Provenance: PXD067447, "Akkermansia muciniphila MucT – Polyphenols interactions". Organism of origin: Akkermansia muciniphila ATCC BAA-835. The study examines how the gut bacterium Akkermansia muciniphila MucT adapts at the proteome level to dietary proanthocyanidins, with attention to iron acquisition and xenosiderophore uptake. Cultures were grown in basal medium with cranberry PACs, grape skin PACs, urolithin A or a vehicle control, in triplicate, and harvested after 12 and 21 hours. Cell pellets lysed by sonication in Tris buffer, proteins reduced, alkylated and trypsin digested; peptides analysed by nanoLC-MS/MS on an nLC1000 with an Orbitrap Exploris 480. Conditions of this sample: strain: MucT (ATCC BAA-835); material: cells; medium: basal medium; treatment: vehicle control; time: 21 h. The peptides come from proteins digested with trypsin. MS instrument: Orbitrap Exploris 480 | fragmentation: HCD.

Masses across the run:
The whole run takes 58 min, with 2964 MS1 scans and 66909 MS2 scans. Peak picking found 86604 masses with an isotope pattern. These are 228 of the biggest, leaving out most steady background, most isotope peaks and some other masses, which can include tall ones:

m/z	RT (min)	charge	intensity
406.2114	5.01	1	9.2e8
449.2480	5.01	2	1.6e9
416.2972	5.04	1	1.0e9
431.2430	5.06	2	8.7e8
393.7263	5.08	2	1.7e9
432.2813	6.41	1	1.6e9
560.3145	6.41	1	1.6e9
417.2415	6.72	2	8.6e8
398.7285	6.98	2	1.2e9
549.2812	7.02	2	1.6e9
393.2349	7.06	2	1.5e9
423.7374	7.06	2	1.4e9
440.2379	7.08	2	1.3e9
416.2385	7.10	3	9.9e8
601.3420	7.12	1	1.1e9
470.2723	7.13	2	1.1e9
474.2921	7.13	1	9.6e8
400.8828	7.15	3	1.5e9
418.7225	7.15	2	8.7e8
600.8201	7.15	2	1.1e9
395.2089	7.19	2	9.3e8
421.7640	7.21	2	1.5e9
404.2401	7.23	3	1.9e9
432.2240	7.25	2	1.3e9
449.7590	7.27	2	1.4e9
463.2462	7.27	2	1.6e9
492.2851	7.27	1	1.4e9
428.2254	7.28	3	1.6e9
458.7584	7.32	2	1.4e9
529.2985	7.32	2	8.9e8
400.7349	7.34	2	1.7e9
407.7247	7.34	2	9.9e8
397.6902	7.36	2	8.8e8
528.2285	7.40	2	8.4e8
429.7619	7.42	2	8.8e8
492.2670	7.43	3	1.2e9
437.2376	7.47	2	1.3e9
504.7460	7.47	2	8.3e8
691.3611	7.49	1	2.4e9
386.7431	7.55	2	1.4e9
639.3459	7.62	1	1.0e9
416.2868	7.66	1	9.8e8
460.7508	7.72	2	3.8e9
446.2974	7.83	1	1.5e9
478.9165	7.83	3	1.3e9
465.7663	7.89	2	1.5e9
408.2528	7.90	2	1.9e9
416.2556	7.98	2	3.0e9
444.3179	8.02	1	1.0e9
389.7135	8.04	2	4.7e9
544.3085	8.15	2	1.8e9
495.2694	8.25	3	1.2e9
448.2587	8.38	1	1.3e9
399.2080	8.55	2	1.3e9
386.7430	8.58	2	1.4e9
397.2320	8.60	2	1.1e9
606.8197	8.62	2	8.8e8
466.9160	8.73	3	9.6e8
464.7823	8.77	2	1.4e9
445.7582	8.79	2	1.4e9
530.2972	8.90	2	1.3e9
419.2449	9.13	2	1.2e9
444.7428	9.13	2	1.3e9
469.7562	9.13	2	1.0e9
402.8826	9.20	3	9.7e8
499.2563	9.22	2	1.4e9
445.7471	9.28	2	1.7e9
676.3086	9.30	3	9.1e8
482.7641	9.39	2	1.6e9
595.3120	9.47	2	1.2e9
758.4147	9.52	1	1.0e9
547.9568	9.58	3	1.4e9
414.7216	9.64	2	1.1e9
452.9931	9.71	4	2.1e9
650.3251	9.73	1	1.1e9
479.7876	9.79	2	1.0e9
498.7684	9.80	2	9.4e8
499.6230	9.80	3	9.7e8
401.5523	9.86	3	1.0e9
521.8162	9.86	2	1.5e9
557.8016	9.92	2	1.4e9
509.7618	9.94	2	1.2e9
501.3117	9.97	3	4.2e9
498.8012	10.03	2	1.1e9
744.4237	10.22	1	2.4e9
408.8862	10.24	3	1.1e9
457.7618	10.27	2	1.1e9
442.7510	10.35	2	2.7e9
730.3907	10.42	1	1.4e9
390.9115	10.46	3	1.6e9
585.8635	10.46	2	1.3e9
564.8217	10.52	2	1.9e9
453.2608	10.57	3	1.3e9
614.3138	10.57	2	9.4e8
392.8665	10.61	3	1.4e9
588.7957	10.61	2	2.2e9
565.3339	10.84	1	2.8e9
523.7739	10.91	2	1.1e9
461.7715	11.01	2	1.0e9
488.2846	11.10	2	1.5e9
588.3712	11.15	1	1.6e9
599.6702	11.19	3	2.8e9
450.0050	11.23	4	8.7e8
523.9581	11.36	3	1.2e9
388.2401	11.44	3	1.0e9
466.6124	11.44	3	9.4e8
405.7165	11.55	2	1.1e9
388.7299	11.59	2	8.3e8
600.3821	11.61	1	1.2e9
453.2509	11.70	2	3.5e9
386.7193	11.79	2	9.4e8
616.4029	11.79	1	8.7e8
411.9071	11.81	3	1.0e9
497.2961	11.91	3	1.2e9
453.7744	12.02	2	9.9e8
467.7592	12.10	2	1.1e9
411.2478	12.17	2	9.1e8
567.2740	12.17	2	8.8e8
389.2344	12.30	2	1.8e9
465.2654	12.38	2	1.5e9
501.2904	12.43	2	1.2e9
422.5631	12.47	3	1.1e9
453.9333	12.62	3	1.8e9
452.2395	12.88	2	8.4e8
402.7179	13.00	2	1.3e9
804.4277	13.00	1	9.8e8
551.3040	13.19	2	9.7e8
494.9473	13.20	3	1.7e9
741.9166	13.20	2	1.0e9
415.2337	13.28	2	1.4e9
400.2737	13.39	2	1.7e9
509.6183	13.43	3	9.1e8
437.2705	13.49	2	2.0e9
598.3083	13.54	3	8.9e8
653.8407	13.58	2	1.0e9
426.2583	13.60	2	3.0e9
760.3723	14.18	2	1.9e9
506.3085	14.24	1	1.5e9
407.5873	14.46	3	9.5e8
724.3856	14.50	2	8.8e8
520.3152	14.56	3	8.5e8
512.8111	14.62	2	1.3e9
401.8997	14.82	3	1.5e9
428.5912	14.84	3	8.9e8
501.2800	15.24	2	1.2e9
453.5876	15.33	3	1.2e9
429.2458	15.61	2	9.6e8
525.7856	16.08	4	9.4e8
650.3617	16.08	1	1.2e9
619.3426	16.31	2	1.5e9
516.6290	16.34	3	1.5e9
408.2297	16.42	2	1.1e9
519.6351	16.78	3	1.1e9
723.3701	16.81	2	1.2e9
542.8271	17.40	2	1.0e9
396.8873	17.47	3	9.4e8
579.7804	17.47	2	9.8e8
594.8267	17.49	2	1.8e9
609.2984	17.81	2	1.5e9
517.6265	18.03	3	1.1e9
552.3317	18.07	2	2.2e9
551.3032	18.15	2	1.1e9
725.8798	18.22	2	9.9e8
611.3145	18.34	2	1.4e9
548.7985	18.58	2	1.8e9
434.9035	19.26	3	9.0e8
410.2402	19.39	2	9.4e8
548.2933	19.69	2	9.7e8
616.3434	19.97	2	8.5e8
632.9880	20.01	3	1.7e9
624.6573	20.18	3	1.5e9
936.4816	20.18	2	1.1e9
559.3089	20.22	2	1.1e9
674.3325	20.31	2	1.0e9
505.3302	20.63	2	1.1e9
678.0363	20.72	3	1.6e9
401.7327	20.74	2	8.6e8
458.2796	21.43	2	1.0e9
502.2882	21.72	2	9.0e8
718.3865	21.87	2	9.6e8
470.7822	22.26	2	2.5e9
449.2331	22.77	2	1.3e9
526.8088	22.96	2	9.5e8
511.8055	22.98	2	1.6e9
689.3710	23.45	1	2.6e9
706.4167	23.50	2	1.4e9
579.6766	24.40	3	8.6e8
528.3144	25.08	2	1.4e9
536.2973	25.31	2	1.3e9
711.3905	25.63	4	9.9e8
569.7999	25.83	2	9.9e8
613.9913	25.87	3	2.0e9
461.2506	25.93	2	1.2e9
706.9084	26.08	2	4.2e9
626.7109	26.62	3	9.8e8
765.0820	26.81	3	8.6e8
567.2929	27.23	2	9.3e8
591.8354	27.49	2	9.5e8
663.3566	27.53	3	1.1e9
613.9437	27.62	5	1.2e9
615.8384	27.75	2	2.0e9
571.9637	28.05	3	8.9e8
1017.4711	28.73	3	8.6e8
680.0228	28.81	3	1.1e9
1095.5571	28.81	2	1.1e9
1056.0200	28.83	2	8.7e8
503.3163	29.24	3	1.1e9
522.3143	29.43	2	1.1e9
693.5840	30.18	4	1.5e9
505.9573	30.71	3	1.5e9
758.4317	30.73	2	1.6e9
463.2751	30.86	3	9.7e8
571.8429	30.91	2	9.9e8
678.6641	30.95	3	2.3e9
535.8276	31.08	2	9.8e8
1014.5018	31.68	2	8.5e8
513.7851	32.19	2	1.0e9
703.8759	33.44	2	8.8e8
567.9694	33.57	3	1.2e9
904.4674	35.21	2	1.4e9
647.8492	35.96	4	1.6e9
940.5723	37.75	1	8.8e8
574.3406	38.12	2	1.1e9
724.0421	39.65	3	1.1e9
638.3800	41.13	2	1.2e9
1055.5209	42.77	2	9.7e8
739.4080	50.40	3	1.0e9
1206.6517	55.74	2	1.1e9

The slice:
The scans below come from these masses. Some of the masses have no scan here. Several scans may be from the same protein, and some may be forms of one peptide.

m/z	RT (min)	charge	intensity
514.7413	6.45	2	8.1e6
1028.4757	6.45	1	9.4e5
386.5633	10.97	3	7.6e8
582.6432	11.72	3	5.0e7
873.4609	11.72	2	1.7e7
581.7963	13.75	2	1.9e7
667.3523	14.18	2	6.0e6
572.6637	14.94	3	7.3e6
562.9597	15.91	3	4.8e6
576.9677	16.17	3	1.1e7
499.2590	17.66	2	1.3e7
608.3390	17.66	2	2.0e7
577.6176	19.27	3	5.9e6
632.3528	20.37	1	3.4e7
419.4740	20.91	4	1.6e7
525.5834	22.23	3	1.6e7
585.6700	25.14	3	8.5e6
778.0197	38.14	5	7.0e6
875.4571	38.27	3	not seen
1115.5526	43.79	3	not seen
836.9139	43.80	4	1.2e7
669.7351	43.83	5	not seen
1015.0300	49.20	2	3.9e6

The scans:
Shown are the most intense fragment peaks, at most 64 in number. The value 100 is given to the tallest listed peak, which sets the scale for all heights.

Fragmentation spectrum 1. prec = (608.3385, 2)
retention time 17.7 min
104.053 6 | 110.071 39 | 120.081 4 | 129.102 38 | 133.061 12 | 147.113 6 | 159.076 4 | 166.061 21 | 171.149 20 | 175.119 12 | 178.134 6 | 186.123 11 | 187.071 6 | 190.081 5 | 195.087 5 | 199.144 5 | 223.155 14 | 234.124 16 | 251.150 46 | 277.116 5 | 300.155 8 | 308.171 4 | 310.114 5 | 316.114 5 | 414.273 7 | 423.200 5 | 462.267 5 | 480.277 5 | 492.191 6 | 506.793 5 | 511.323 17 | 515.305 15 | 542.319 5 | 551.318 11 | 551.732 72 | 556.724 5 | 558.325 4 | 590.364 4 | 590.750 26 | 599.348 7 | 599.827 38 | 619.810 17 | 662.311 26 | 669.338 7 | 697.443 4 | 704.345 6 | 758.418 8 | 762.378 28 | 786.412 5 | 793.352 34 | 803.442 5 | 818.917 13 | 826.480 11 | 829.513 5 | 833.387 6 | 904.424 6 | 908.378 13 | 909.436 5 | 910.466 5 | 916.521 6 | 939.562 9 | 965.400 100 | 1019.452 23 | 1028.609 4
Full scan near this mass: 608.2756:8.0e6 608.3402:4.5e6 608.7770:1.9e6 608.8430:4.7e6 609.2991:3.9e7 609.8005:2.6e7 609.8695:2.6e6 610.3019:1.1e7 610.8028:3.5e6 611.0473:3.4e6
Explained peaks:
133.061 y1 +N
190.081 y2 +G
277.116 y3 +S
803.442 y7
916.521 y8 +I
515.305 y9++ +I
187.071 b2 +AD
300.155 b3 +I
697.443 b6 +IRK
826.480 b7 +E
939.562 b8 +L
542.319 b10++ +SG
786.412 y7-NH3
506.793 y9-NH3++
159.076 a2
599.827 prec-NH3++
Top hit: ADIIRKELSGN (almost certain)
Further peaks fit a co-eluting peptide: LHGDMPQMMR [z=2] - y1 175.119, b2 251.150, b3 308.171, b4 423.200, y5 662.311, y6 793.352, y7 908.378, y8 965.400

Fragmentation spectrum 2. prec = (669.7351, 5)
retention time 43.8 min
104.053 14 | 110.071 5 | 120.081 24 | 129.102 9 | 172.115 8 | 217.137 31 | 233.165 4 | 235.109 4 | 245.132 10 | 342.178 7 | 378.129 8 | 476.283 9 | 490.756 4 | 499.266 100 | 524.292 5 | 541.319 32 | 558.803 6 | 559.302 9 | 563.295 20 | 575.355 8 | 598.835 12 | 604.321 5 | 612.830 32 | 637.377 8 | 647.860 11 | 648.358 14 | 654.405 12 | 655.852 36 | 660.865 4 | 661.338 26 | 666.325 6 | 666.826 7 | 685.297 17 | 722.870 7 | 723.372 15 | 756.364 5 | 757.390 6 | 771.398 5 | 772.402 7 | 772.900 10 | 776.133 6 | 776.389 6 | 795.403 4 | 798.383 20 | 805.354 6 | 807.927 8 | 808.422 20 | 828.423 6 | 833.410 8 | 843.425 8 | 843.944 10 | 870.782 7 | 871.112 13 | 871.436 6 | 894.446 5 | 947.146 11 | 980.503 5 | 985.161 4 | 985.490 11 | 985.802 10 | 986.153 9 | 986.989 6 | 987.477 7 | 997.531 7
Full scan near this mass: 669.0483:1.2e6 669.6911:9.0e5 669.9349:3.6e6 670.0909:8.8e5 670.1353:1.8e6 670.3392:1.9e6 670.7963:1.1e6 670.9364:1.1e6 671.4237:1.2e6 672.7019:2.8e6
Explained peaks:
476.283 y4
575.355 y5 +V
828.423 y14++
986.989 y16++ +WM
870.782 y22+++
985.161 y25+++ +DDL
245.132 b2 +ML
217.137 a2
666.325 prec-NH3^5
104.053 immonium M
110.071 immonium H
120.081 immonium F
871.112 y22+++ isotope
985.490 y25+++ isotope
Top hit: MLFDDLLNNPAKWMVESRDEHDIVLTSR (highly likely)

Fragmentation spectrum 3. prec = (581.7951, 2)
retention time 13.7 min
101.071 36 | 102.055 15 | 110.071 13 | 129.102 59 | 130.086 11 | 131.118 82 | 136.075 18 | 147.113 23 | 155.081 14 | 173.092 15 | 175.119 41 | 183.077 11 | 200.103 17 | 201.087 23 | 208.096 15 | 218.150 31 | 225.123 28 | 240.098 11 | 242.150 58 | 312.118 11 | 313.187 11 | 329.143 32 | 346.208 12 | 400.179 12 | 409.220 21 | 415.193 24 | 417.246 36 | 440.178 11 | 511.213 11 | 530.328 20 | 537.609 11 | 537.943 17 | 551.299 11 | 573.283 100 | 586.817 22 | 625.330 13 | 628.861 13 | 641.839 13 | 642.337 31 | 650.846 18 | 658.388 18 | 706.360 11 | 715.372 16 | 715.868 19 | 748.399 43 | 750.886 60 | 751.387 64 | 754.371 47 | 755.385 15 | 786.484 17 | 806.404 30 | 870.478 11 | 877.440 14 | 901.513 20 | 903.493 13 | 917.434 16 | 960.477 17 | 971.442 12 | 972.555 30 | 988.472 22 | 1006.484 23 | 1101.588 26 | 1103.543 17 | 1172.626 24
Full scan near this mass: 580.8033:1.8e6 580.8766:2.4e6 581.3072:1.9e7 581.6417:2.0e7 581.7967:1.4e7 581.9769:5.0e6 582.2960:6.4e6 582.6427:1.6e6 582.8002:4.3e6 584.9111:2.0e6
Explained peaks:
175.119 y1 +R
409.220 y3 +YA
748.399 y6 +PLE
877.440 y7 +E
1006.484 y8 +E
415.193 b3 +REE
625.330 b5 +PL
754.371 b6 +E
917.434 b7 +Y
988.472 b8 +A
971.442 b8-NH3
960.477 a8
573.283 prec-NH3++
102.055 immonium E
136.075 immonium Y
Top hit: REEPLEYAR (almost certain)
Further peaks fit a co-eluting peptide: LQAEQAEADKQIAQAK [z=3] - y1 147.113, y2 218.150, b2 242.150, b3 313.187, y3 346.208, y4 417.246, y5 530.328, y6 658.388, y7 786.484, y8 901.513, y10 1101.588, y11 1172.626

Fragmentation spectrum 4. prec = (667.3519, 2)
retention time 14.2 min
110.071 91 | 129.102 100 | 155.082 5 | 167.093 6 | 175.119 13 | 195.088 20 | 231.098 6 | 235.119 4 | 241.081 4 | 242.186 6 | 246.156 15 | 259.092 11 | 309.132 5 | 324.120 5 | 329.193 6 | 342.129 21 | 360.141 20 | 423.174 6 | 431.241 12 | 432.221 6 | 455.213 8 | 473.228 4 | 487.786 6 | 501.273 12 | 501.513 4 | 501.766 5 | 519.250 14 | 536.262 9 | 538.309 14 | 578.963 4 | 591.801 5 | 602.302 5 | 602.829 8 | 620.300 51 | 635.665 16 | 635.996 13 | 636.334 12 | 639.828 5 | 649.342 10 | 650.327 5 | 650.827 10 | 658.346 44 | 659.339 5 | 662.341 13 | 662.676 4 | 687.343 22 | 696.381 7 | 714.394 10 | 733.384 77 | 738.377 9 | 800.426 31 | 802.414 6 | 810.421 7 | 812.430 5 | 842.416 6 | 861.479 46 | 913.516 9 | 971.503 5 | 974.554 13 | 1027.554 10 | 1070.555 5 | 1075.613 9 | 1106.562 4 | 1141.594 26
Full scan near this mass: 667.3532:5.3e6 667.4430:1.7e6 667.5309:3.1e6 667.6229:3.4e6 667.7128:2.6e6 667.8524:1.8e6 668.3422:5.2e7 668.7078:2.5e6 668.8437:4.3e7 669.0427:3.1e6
Explained peaks:
175.119 y1 +R
246.156 y2 +A
432.221 y4 +GE
519.250 y5 +S
620.300 y6 +T
733.384 y7 +L
861.479 y8 +K
431.241 y8++
974.554 y9 +L
487.786 y9++
1075.613 y10 +T
538.309 y10++
602.829 y11++ +E
259.092 b2 +EE
360.141 b3 +T
473.228 b4 +L
714.394 b6 +KL
241.081 b2-H2O
342.129 b3-H2O
455.213 b4-H2O
536.262 b10-NH3++
231.098 a2
658.346 prec-H2O++
242.186 internal-LK
Top hit: EETLKLTSGEAR (almost certain)
Further peaks fit a co-eluting peptide: GHNNILGETAPGR [z=2] - b2 195.088, b3 309.132, y3 329.193, b4 423.174, b6 649.342, y7 687.343, y8 800.426, y9 913.516, y10 1027.554, y11 1141.594

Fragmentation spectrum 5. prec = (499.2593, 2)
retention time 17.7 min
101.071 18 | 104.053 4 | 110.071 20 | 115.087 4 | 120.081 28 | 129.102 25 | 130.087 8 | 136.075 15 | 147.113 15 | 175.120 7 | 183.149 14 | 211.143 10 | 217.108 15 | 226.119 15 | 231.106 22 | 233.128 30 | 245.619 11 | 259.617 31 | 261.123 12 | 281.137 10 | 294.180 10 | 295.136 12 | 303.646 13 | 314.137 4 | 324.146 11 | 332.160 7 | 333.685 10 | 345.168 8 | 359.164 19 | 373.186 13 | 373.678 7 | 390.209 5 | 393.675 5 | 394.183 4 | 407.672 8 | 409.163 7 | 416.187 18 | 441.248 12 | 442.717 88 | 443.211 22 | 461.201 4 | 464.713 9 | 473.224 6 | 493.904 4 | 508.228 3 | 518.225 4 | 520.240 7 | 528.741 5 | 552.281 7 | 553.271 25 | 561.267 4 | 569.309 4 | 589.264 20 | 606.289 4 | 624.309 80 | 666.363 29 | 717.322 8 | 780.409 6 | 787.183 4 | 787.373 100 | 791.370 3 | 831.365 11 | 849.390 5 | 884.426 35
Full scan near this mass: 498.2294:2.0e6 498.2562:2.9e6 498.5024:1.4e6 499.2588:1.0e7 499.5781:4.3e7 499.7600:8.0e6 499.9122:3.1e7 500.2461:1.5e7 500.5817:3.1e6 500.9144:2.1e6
Explained peaks:
175.120 y1 +R
390.209 y3 +NT
553.271 y4 +Y
624.309 y5 +A
787.373 y6 +Y
884.426 y7 +P
442.717 y7++
211.143 b2 +LP
373.186 y3-NH3
183.149 a2
233.128 internal-PY-CO
261.123 internal-PY
332.160 internal-PYA
136.075 immonium Y
Top hit: LPYAYNTR (almost certain)
Further peaks fit a co-eluting peptide: HWHGAQNPQFFK [z=3] - y1 147.113, y2 294.180, b2 324.146, y3 441.248, b3 461.201, b4 518.225, y4 569.309, b5 589.264, y5 666.363, b6 717.322, b7 831.365

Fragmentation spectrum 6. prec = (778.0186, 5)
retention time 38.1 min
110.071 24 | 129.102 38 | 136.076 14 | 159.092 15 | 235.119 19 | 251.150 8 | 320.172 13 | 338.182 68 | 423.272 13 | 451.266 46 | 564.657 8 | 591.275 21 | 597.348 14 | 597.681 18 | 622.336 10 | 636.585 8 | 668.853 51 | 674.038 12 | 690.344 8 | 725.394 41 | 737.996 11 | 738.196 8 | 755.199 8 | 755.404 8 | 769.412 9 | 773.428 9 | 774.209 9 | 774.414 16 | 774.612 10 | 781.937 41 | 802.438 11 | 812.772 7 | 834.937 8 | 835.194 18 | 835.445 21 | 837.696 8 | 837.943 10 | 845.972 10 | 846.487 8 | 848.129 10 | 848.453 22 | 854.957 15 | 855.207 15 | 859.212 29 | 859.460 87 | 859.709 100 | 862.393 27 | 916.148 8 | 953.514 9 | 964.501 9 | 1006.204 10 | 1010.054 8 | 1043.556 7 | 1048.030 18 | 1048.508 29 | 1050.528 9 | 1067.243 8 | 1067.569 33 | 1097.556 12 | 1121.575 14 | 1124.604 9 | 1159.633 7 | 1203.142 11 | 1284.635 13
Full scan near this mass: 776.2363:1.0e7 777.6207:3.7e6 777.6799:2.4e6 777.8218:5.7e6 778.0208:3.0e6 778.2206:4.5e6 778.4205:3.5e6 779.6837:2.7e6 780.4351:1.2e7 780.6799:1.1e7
Explained peaks:
668.853 y13++
725.394 y14++ +L
781.937 y15++ +L
737.996 y36^5
338.182 b3 +ISH
451.266 b4 +I
622.336 b12++
1048.030 b21++
773.428 y15-NH3++
320.172 b3-H2O
423.272 a4
774.414 prec-H2O^5
774.612 prec-NH3^5
110.071 immonium H
738.196 y36^5 isotope
Top hit: ISHIPHALSALCVHSALDGGDTKLLGLVSAGGFRDTTR (about even)

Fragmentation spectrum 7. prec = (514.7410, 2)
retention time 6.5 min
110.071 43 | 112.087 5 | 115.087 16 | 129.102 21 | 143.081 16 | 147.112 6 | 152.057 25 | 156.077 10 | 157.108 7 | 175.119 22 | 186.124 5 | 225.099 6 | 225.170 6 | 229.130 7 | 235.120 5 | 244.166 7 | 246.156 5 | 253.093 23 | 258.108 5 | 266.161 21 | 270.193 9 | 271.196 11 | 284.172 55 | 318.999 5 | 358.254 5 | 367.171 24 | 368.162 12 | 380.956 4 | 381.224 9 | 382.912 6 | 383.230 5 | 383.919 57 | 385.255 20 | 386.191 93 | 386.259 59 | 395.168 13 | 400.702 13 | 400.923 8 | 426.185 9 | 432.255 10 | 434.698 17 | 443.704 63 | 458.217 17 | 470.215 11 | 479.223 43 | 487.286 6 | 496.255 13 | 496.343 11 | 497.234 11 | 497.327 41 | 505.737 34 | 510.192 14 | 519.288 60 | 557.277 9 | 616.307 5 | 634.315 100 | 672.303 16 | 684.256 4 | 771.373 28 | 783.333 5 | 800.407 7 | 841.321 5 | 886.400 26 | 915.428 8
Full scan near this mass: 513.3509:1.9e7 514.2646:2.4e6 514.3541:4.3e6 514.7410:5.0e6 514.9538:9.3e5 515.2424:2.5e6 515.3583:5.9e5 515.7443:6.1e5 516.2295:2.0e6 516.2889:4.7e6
Explained peaks:
175.119 y1 +R
246.156 y2 +A
432.255 y4 +SV
519.288 y5 +S
634.315 y6 +D
771.373 y7 +H
386.191 y7++
886.400 y8 +D
443.704 y8++
479.223 y9++ +A
143.081 b2 +AA
258.108 b3 +D
395.168 b4 +H
510.192 b5 +D
684.256 b7 +SS
783.333 b8 +V
157.108 y1-H2O
229.130 y2-NH3
616.307 y6-H2O
434.698 y8-H2O++
470.215 y9-H2O++
115.087 a2
367.171 a4
505.737 prec-H2O++
225.099 internal-DH-CO
253.093 internal-DH
110.071 immonium H
112.087 immonium R-NH3
Top hit: AADHDSSVAR (almost certain)

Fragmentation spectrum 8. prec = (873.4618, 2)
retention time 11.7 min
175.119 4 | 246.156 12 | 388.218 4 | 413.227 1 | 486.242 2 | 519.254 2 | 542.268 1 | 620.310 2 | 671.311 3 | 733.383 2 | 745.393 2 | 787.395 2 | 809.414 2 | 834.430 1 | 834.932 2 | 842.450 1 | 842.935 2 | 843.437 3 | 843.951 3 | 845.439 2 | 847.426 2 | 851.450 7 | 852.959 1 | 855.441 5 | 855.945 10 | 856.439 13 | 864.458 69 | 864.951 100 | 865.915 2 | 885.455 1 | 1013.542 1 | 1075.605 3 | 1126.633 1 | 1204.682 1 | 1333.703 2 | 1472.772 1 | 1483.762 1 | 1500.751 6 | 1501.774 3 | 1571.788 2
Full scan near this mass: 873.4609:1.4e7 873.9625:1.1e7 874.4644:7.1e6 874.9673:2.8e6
Compared with scan 4, this peptide measures about 412.22 Da heavier. Recurring here: that scan's y1, y2, y5, y6, y7 and y10. Shifted by that mass: scan 4's b2 to 671.311 (b5 here), b4 to 885.455 (b7 here), b6 to 1126.633 (b9 here).
Explained peaks:
175.119 y1 +R
246.156 y2 +A
519.254 y5 +SGE
620.310 y6 +T
733.383 y7 +L
1075.605 y10 +TLK
1333.703 y12 +EE
745.393 y13++ +R
413.227 b3 +QQR
542.268 b4 +E
671.311 b5 +E
885.455 b7 +TL
1013.542 b8 +K
1126.633 b9 +L
1500.751 b13
1571.788 b14 +A
1472.772 y13-NH3
1483.762 b13-NH3
864.458 prec-H2O++
864.951 prec-NH3++
Top hit: QQREETLKLTSGEAR (almost certain)

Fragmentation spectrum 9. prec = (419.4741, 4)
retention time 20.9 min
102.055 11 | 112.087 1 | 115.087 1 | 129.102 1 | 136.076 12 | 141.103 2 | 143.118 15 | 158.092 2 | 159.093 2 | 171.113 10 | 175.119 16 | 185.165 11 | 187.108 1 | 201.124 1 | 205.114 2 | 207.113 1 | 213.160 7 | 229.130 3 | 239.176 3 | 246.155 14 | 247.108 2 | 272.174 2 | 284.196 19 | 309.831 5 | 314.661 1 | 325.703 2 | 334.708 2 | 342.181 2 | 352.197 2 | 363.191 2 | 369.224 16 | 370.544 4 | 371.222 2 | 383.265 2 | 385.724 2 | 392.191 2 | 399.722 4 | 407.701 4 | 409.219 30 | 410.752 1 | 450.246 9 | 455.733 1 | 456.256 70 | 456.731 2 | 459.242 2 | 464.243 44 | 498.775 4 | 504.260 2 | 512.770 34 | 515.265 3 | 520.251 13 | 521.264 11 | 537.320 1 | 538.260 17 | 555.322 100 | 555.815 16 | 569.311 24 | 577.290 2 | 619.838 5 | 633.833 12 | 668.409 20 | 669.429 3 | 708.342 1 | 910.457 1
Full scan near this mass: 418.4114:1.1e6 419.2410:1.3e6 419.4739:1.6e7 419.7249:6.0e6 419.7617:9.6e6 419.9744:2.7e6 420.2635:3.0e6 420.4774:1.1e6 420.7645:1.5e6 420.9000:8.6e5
Explained peaks:
175.119 y1 +R
246.155 y2 +A
409.219 y3 +Y
205.114 y3++
538.260 y4 +E
459.242 y11+++
521.264 y12+++ +W
399.722 b6++
464.243 b7++ +E
309.831 b7+++
512.770 b8++ +P
342.181 b8+++
569.311 b9++ +L
633.833 b10++ +E
158.092 y1-NH3
229.130 y2-NH3
392.191 y3-NH3
520.251 y4-H2O
910.457 b7-NH3
455.733 b7-NH3++
504.260 b8-NH3++
272.174 a2
102.055 immonium E
112.087 immonium R-NH3
136.076 immonium Y
159.093 immonium W
Top hit: LWGRREEPLEYAR (almost certain)
Further peaks fit a co-eluting peptide: GLIVSPPR [z=2] - b2 171.113, b3 284.196, y3 369.224, b4 383.265, y4 456.256, y5 555.322, y6 668.409

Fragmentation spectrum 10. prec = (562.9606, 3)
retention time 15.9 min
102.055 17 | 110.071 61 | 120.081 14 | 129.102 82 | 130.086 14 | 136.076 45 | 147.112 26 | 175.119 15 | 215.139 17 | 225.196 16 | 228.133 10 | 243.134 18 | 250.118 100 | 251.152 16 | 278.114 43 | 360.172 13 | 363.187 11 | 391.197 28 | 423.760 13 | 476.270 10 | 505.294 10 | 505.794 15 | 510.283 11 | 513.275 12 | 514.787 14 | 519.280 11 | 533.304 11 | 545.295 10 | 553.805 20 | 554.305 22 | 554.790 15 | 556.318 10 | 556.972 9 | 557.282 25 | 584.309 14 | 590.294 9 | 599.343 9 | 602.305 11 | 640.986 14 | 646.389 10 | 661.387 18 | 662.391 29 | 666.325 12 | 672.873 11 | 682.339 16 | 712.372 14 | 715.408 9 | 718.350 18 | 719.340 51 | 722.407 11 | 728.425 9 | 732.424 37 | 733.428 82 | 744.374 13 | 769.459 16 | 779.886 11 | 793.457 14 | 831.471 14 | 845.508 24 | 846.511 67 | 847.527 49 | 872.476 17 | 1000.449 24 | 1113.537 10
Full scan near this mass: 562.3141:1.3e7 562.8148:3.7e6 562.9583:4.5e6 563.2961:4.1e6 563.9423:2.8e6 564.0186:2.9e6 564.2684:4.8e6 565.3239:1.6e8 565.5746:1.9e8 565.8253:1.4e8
Explained peaks:
147.112 y1 +K
363.187 y3 +SE
719.340 y7
360.172 y7++
1000.449 y10 +GSH
1113.537 y11 +I
666.325 y13++ +AF
744.374 y15++ +GV
779.886 y16++ +A
831.471 b9
533.304 b11++ +HP
129.102 y1-H2O
130.086 y1-NH3
120.081 b3-H2O++
556.318 b6-H2O
590.294 b12-NH3++
228.133 internal-AGV
102.055 immonium E
110.071 immonium H
Top hit: KAGVAFIGSHPMAGSEK (almost certain)
Further peaks fit a co-eluting peptide: NYLAGKLTDK [z=2] - b2 278.114, b3 391.197, y4 476.270, y6 661.387, y7 732.424, y8 845.508

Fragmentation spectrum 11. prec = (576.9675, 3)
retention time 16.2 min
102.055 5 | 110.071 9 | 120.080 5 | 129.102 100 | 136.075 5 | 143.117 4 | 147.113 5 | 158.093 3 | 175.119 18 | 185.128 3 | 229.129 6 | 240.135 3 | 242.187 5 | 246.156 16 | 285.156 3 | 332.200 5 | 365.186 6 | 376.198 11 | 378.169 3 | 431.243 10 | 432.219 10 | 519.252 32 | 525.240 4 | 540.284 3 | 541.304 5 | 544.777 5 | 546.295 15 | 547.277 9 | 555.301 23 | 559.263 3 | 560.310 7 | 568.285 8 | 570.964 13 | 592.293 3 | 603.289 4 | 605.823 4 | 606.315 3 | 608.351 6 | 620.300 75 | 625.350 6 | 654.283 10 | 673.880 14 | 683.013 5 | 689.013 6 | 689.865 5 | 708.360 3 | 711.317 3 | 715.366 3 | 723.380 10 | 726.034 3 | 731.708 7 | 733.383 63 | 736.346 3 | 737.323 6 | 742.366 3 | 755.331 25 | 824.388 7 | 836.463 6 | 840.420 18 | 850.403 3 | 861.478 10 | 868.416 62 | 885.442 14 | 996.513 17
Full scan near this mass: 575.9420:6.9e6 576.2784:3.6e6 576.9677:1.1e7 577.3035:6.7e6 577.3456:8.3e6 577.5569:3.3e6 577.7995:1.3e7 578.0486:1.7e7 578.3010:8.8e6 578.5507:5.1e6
Compared with scan 8, the neutral mass is about 17.03 Da lighter. The peaks in common include that scan's y1, y2, y5, y6 and y7. Shifted by that mass: scan 8's b4 to 525.240, b5 to 654.283, b7 to 868.416, b8 to 996.513.
Explained peaks:
175.119 y1 +R
246.156 y2 +A
432.219 y4 +GE
519.252 y5 +S
620.300 y6 +T
733.383 y7 +L
861.478 y8 +K
431.243 y8++
525.240 b4
654.283 b5 +E
755.331 b6 +T
378.169 b6++
868.416 b7 +L
996.513 b8 +K
555.301 b9++ +L
605.823 b10++ +T
742.366 b13++ +SGE
158.093 y1-NH3
229.129 y2-NH3
715.366 y7-H2O
737.323 b6-H2O
850.403 b7-H2O
546.295 b9-H2O++
840.420 a7
570.964 prec-H2O+++
242.187 internal-LK
102.055 immonium E
Top hit: [Gln->pyro-Glu]-QQREETLKLTSGEAR (almost certain)

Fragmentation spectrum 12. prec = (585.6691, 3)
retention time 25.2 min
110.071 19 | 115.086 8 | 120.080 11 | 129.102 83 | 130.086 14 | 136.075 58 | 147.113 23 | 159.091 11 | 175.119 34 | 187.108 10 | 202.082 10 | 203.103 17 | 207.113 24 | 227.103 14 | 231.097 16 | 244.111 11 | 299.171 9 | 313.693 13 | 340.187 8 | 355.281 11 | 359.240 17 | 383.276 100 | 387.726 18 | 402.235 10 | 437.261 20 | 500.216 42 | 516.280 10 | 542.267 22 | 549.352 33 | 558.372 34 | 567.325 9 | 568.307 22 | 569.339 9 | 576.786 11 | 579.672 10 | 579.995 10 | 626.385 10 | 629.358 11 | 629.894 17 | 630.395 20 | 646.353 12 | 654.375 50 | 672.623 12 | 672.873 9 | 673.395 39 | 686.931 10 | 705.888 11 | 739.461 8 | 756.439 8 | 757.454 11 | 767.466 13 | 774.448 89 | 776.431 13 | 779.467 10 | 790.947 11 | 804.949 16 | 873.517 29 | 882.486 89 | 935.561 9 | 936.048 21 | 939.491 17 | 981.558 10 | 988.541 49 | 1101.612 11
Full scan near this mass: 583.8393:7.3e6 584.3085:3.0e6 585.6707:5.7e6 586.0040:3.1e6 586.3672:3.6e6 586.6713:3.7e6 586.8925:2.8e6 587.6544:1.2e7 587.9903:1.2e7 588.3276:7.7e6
Explained peaks: none
Top hit: unassigned

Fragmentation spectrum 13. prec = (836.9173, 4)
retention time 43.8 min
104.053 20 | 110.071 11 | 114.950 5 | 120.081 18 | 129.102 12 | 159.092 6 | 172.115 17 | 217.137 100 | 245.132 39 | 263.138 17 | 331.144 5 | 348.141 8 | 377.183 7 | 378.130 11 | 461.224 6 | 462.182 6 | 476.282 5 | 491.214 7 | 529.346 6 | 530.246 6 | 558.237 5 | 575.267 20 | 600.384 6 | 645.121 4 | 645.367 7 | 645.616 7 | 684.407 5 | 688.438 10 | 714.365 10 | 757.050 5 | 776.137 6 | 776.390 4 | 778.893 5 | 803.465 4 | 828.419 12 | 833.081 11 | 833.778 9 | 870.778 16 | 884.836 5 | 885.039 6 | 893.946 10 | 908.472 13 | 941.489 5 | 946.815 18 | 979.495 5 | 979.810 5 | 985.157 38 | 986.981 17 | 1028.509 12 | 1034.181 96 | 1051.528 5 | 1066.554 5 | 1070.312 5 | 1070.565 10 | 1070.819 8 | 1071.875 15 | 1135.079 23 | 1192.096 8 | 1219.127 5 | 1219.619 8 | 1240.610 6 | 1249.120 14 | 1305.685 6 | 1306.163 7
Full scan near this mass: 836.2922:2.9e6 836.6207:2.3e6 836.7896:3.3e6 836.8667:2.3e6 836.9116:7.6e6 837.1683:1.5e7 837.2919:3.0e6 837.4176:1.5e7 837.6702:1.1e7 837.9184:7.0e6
Same neutral mass as scan 2, at another charge and at about the same time. The peaks in common include that scan's b2, y4, y14++, y16++, y22+++ and y25+++.
Explained peaks:
476.282 y4
688.438 y6 +IV
803.465 y7 +D
714.365 y12++
778.893 y13++ +E
828.419 y14++ +V
893.946 y15++ +M
986.981 y16++ +W
1135.079 y19++ +PAK
757.050 y19+++
1192.096 y20++ +N
1249.120 y21++ +N
833.081 y21+++
870.778 y22+++ +L
908.472 y23+++ +L
946.815 y24+++ +D
985.157 y25+++ +D
1034.181 y26+++ +F
1071.875 y27+++ +L
245.132 b2 +ML
1028.509 b26+++
1240.610 y21-NH3++
217.137 a2
378.130 internal-FDD
491.214 internal-LFDD
104.053 immonium M
110.071 immonium H
120.081 immonium F
159.092 immonium W
Top hit: MLFDDLLNNPAKWMVESRDEHDIVLTSR (almost certain)

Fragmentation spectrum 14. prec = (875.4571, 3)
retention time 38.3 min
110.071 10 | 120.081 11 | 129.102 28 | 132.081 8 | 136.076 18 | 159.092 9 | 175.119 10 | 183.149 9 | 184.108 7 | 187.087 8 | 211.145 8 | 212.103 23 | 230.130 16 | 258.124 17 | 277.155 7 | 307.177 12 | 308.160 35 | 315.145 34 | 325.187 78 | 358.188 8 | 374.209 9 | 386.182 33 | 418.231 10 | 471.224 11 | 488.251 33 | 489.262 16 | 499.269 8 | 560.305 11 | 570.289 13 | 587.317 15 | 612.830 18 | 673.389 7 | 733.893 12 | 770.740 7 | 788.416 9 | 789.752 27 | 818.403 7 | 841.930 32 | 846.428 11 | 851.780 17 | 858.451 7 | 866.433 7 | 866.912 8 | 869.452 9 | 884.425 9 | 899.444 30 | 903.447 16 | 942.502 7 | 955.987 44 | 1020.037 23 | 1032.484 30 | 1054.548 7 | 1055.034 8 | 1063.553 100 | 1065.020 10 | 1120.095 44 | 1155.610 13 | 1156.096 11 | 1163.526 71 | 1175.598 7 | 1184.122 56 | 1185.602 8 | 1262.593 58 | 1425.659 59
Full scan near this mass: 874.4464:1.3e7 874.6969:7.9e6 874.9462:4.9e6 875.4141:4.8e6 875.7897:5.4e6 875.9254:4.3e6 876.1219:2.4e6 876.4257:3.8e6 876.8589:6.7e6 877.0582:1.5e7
Explained peaks:
175.119 y1 +R
884.425 y7
612.830 y10++ +ARL
733.893 y12++ +LE
841.930 y14++ +SE
899.444 y15++ +D
955.987 y16++ +I
1020.037 y17++ +K
1063.553 y18++ +S
1120.095 y19++ +I
1155.610 y20++ +A
770.740 y20+++
1184.122 y21++ +G
789.752 y21+++
851.780 y22+++ +W
258.124 b2 +AW
315.145 b3 +G
386.182 b4 +A
499.269 b5 +I
942.502 b9
1054.548 y18-H2O++
1055.034 y18-NH3++
1175.598 y21-NH3++
230.130 a2
358.188 a4
869.452 prec-H2O+++
183.149 internal-LP-CO
211.145 internal-LP
374.209 internal-LPY
136.076 immonium Y
159.092 immonium W
Top hit: AWGAISKIDSELEARLPYAYNTR (almost certain)

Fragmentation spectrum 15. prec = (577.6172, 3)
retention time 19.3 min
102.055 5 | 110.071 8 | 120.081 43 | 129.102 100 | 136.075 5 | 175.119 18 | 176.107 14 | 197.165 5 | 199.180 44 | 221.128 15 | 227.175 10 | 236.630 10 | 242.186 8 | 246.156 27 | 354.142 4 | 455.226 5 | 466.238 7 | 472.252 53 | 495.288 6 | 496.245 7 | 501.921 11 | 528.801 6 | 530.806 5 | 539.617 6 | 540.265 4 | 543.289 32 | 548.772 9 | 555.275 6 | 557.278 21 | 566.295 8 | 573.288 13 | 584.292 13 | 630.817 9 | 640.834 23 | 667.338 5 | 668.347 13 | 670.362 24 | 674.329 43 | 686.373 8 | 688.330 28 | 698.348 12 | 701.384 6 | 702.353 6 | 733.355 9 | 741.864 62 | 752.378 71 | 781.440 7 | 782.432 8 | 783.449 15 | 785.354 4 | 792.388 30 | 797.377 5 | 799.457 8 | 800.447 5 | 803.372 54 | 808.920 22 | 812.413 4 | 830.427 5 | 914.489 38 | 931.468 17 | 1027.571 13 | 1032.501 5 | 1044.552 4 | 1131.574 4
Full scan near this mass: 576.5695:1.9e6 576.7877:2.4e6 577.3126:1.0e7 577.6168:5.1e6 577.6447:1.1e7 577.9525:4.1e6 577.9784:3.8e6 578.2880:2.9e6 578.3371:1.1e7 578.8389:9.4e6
Explained peaks:
175.119 y1 +R
548.772 y8++
584.292 y9++ +A
640.834 y10++ +L
698.348 y11++ +D
741.864 y12++ +S
792.388 y13++ +T
540.265 y8-NH3++
733.355 y12-NH3++
221.128 a2
102.055 immonium E
110.071 immonium H
120.081 immonium F
Top hit: FTSDLAHQEWNARR (almost certain)
Further peaks fit a co-eluting peptide: LLKDESLKEMAPEAR [z=3] - b2 227.175, y2 246.156, y4 472.252, y5 543.289, y6 674.329, b6 686.373, b7 799.457, y7 803.372, y8 931.468, y9 1044.552

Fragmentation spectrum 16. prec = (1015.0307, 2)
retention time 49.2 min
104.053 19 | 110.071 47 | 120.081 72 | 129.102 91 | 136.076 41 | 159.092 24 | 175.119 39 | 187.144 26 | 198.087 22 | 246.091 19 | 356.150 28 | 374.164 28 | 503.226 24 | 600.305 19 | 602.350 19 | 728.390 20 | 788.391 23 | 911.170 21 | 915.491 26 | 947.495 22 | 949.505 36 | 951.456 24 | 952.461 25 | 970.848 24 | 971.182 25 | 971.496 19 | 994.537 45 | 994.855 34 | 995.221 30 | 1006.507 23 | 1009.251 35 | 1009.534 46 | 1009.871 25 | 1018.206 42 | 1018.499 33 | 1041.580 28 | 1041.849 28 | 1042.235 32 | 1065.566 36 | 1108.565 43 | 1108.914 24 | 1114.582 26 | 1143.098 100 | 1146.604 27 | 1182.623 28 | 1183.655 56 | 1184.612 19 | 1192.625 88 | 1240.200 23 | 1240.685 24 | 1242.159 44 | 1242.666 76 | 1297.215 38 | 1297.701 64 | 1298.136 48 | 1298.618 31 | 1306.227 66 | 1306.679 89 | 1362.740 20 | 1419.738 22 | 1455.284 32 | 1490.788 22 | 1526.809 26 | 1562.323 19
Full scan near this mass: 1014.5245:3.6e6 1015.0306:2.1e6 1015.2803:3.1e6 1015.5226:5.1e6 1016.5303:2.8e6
Explained peaks: none
Top hit: not identified

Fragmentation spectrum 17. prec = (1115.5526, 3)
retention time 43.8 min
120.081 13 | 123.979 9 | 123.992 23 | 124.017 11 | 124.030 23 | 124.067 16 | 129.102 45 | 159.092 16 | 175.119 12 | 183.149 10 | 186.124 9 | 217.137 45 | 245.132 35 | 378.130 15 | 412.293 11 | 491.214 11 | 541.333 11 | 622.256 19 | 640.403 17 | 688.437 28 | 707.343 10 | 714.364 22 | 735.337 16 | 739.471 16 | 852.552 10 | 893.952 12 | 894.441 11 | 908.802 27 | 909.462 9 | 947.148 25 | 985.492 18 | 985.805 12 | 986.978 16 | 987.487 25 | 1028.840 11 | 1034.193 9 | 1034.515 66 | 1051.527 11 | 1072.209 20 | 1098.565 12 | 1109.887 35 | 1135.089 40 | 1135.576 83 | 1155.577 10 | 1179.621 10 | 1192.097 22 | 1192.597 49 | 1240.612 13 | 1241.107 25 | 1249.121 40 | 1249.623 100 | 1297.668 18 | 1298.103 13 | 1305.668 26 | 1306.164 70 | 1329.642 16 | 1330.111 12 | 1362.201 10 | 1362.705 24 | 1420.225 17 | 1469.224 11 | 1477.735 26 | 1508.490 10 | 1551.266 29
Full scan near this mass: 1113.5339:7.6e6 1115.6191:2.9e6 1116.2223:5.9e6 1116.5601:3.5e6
The same neutral mass as scan 13, in a different charge state and at about the same time. The peaks in common include scan 13's b2, y6, y12++, y15++, y16++, y19++, y20++ and y21++.
Explained peaks:
175.119 y1 +R
688.437 y6
714.364 y12++
893.952 y15++ +MVE
986.978 y16++ +W
1135.089 y19++ +PAK
1192.097 y20++ +N
1249.121 y21++ +N
1305.668 y22++ +L
1362.201 y23++ +L
245.132 b2 +ML
622.256 b5 +FDD
735.337 b6 +L
1240.612 y21-NH3++
217.137 a2
707.343 a6
1109.887 prec-NH3+++
378.130 internal-FDD
491.214 internal-LFDD
120.081 immonium F
159.092 immonium W
987.487 y16++ isotope
1192.597 y20++ isotope
1241.107 y21-NH3++ isotope
1249.623 y21++ isotope
1306.164 y22++ isotope
1362.705 y23++ isotope
Top hit: MLFDDLLNNPAKWMVESRDEHDIVLTSR (highly likely)

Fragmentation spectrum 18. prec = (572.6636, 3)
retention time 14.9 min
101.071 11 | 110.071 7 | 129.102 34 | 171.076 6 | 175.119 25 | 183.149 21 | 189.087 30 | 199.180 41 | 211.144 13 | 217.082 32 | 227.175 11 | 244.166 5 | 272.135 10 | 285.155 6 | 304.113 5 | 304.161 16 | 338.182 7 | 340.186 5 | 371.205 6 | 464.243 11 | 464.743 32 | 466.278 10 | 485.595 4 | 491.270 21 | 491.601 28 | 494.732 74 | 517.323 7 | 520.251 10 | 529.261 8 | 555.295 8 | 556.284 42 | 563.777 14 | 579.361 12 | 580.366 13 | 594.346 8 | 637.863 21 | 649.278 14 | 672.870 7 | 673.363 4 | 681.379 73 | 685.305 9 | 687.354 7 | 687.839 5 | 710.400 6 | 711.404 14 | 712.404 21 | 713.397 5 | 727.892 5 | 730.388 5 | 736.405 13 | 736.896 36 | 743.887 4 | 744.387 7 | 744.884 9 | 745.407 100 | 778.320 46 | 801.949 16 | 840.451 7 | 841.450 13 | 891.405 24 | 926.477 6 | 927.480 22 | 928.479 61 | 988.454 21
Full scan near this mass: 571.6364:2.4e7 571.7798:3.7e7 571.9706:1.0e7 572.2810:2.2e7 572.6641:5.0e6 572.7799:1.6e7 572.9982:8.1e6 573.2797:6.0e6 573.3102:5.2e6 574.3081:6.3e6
Explained peaks:
175.119 y1 +R
517.323 y4 +RVS
594.346 y10++
637.863 y11++ +S
681.379 y12++ +S
745.407 y13++ +Q
801.949 y14++ +L
227.175 b2 +LL
672.870 y12-NH3++
736.405 y13-H2O++
736.896 y13-NH3++
711.404 b7-H2O
840.451 b8-NH3
199.180 a2
371.205 internal-DRV
101.071 immonium Q
Top hit: LLQSSSLQVKDRVSR (almost certain)
Further peaks fit a co-eluting peptide: SESEMLKYR [z=2] - b2 217.082, b3 304.113, y2 338.182, y3 466.278, y4 579.361, y5 710.400, y7 926.477

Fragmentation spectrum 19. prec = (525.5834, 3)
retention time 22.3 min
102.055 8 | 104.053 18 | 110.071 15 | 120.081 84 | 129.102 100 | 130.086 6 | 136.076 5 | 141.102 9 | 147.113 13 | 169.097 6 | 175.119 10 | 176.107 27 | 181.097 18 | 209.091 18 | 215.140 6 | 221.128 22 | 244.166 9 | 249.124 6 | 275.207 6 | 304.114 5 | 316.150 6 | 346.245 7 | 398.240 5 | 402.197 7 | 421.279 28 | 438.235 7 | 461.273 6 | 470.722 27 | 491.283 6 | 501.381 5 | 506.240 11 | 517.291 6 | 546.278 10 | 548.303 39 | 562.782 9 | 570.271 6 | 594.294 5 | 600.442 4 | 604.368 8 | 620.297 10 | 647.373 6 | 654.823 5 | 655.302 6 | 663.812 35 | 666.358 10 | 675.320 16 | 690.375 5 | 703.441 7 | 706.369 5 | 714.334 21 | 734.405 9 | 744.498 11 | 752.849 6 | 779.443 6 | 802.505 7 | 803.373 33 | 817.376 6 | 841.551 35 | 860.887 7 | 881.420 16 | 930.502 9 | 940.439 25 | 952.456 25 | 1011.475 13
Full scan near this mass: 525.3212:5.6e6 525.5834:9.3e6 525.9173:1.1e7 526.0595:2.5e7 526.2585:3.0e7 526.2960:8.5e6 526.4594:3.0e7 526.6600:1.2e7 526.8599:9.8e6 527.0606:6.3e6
Against scan 15, this peptide measures about 156.10 Da lighter. Shared peaks include scan 15's y1. Shifted by that mass, divided by the ion's charge: that scan's y8++ to 470.722 (y7++ here), y9++ to 506.240 (y8++ here), y10++ to 562.782 (y9++ here), y11++ to 620.297 (y10++ here), y12++ to 663.812 (y11++ here).
Explained peaks:
175.119 y1 +R
546.278 y4 +WNA
675.320 y5 +E
803.373 y6 +Q
402.197 y6++
940.439 y7 +H
470.722 y7++
1011.475 y8 +A
506.240 y8++
562.782 y9++ +L
620.297 y10++ +D
663.812 y11++ +S
714.334 y12++ +T
249.124 b2 +FT
655.302 y11-NH3++
221.128 a2
304.114 internal-TSD
316.150 internal-SDL
102.055 immonium E
110.071 immonium H
120.081 immonium F
Top hit: FTSDLAHQEWNAR (almost certain)

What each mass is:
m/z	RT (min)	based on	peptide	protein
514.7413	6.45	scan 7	AADHDSSVAR	Prephenate dehydrogenase/arogenate dehydrogenase family protein (A0AAP8T9P2)
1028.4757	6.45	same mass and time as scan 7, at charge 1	AADHDSSVAR	Prephenate dehydrogenase/arogenate dehydrogenase family protein (A0AAP8T9P2)
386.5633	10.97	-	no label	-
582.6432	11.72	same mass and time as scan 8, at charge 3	QQREETLKLTSGEAR	ATP:guanido phosphotransferase (B2ULB5)
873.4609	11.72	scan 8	QQREETLKLTSGEAR	ATP:guanido phosphotransferase (B2ULB5)
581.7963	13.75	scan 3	REEPLEYAR	Prephenate dehydrogenase/arogenate dehydrogenase family protein (A0AAP8T9P2)
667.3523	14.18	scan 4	EETLKLTSGEAR	ATP:guanido phosphotransferase (B2ULB5)
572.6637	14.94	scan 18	LLQSSSLQVKDRVSR	ATP:guanido phosphotransferase (B2ULB5)
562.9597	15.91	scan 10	KAGVAFIGSHPMAGSEK	Prephenate dehydrogenase/arogenate dehydrogenase family protein (A0AAP8T9P2)
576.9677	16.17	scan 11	[Gln->pyro-Glu]-QQREETLKLTSGEAR	ATP:guanido phosphotransferase (B2ULB5)
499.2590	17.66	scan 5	LPYAYNTR	ATP:guanido phosphotransferase (B2ULB5)
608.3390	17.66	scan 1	ADIIRKELSGN	ATP:guanido phosphotransferase (B2ULB5)
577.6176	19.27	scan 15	FTSDLAHQEWNARR	ATP:guanido phosphotransferase (B2ULB5)
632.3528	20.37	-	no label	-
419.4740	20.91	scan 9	LWGRREEPLEYAR	Prephenate dehydrogenase/arogenate dehydrogenase family protein (A0AAP8T9P2)
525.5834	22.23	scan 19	FTSDLAHQEWNAR	ATP:guanido phosphotransferase (B2ULB5)
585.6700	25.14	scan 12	no label	-
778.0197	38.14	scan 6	ISHIPHALSALCVHSALDGGDTKLLGLVSAGGFRDTTR (uncertain)	Prephenate dehydrogenase/arogenate dehydrogenase family protein (A0AAP8T9P2), if the peptide is right
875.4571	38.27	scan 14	AWGAISKIDSELEARLPYAYNTR	ATP:guanido phosphotransferase (B2ULB5)
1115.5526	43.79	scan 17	MLFDDLLNNPAKWMVESRDEHDIVLTSR	ATP:guanido phosphotransferase (B2ULB5)
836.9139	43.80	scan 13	MLFDDLLNNPAKWMVESRDEHDIVLTSR	ATP:guanido phosphotransferase (B2ULB5)
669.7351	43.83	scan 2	MLFDDLLNNPAKWMVESRDEHDIVLTSR	ATP:guanido phosphotransferase (B2ULB5)
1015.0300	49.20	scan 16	no label	-

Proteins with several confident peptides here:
- Scans 1, 2, 4, 5, 8, 11, 13, 14, 15, 17, 18 and 19: 9 peptides of ATP:guanido phosphotransferase (Amuc_0058, B2ULB5). These scans cover residues 1-28, 47-61, 136-158, 241-254, 256-270 and 341-351 of its 351 residues.
- Scans 3, 7, 9 and 10: 4 peptides of Prephenate dehydrogenase/arogenate dehydrogenase family protein (CXU09_04225, A0AAP8T9P2). These scans cover residues 68-80, 148-164 and 212-221 of its 322 residues. Scan 6 may belong here too.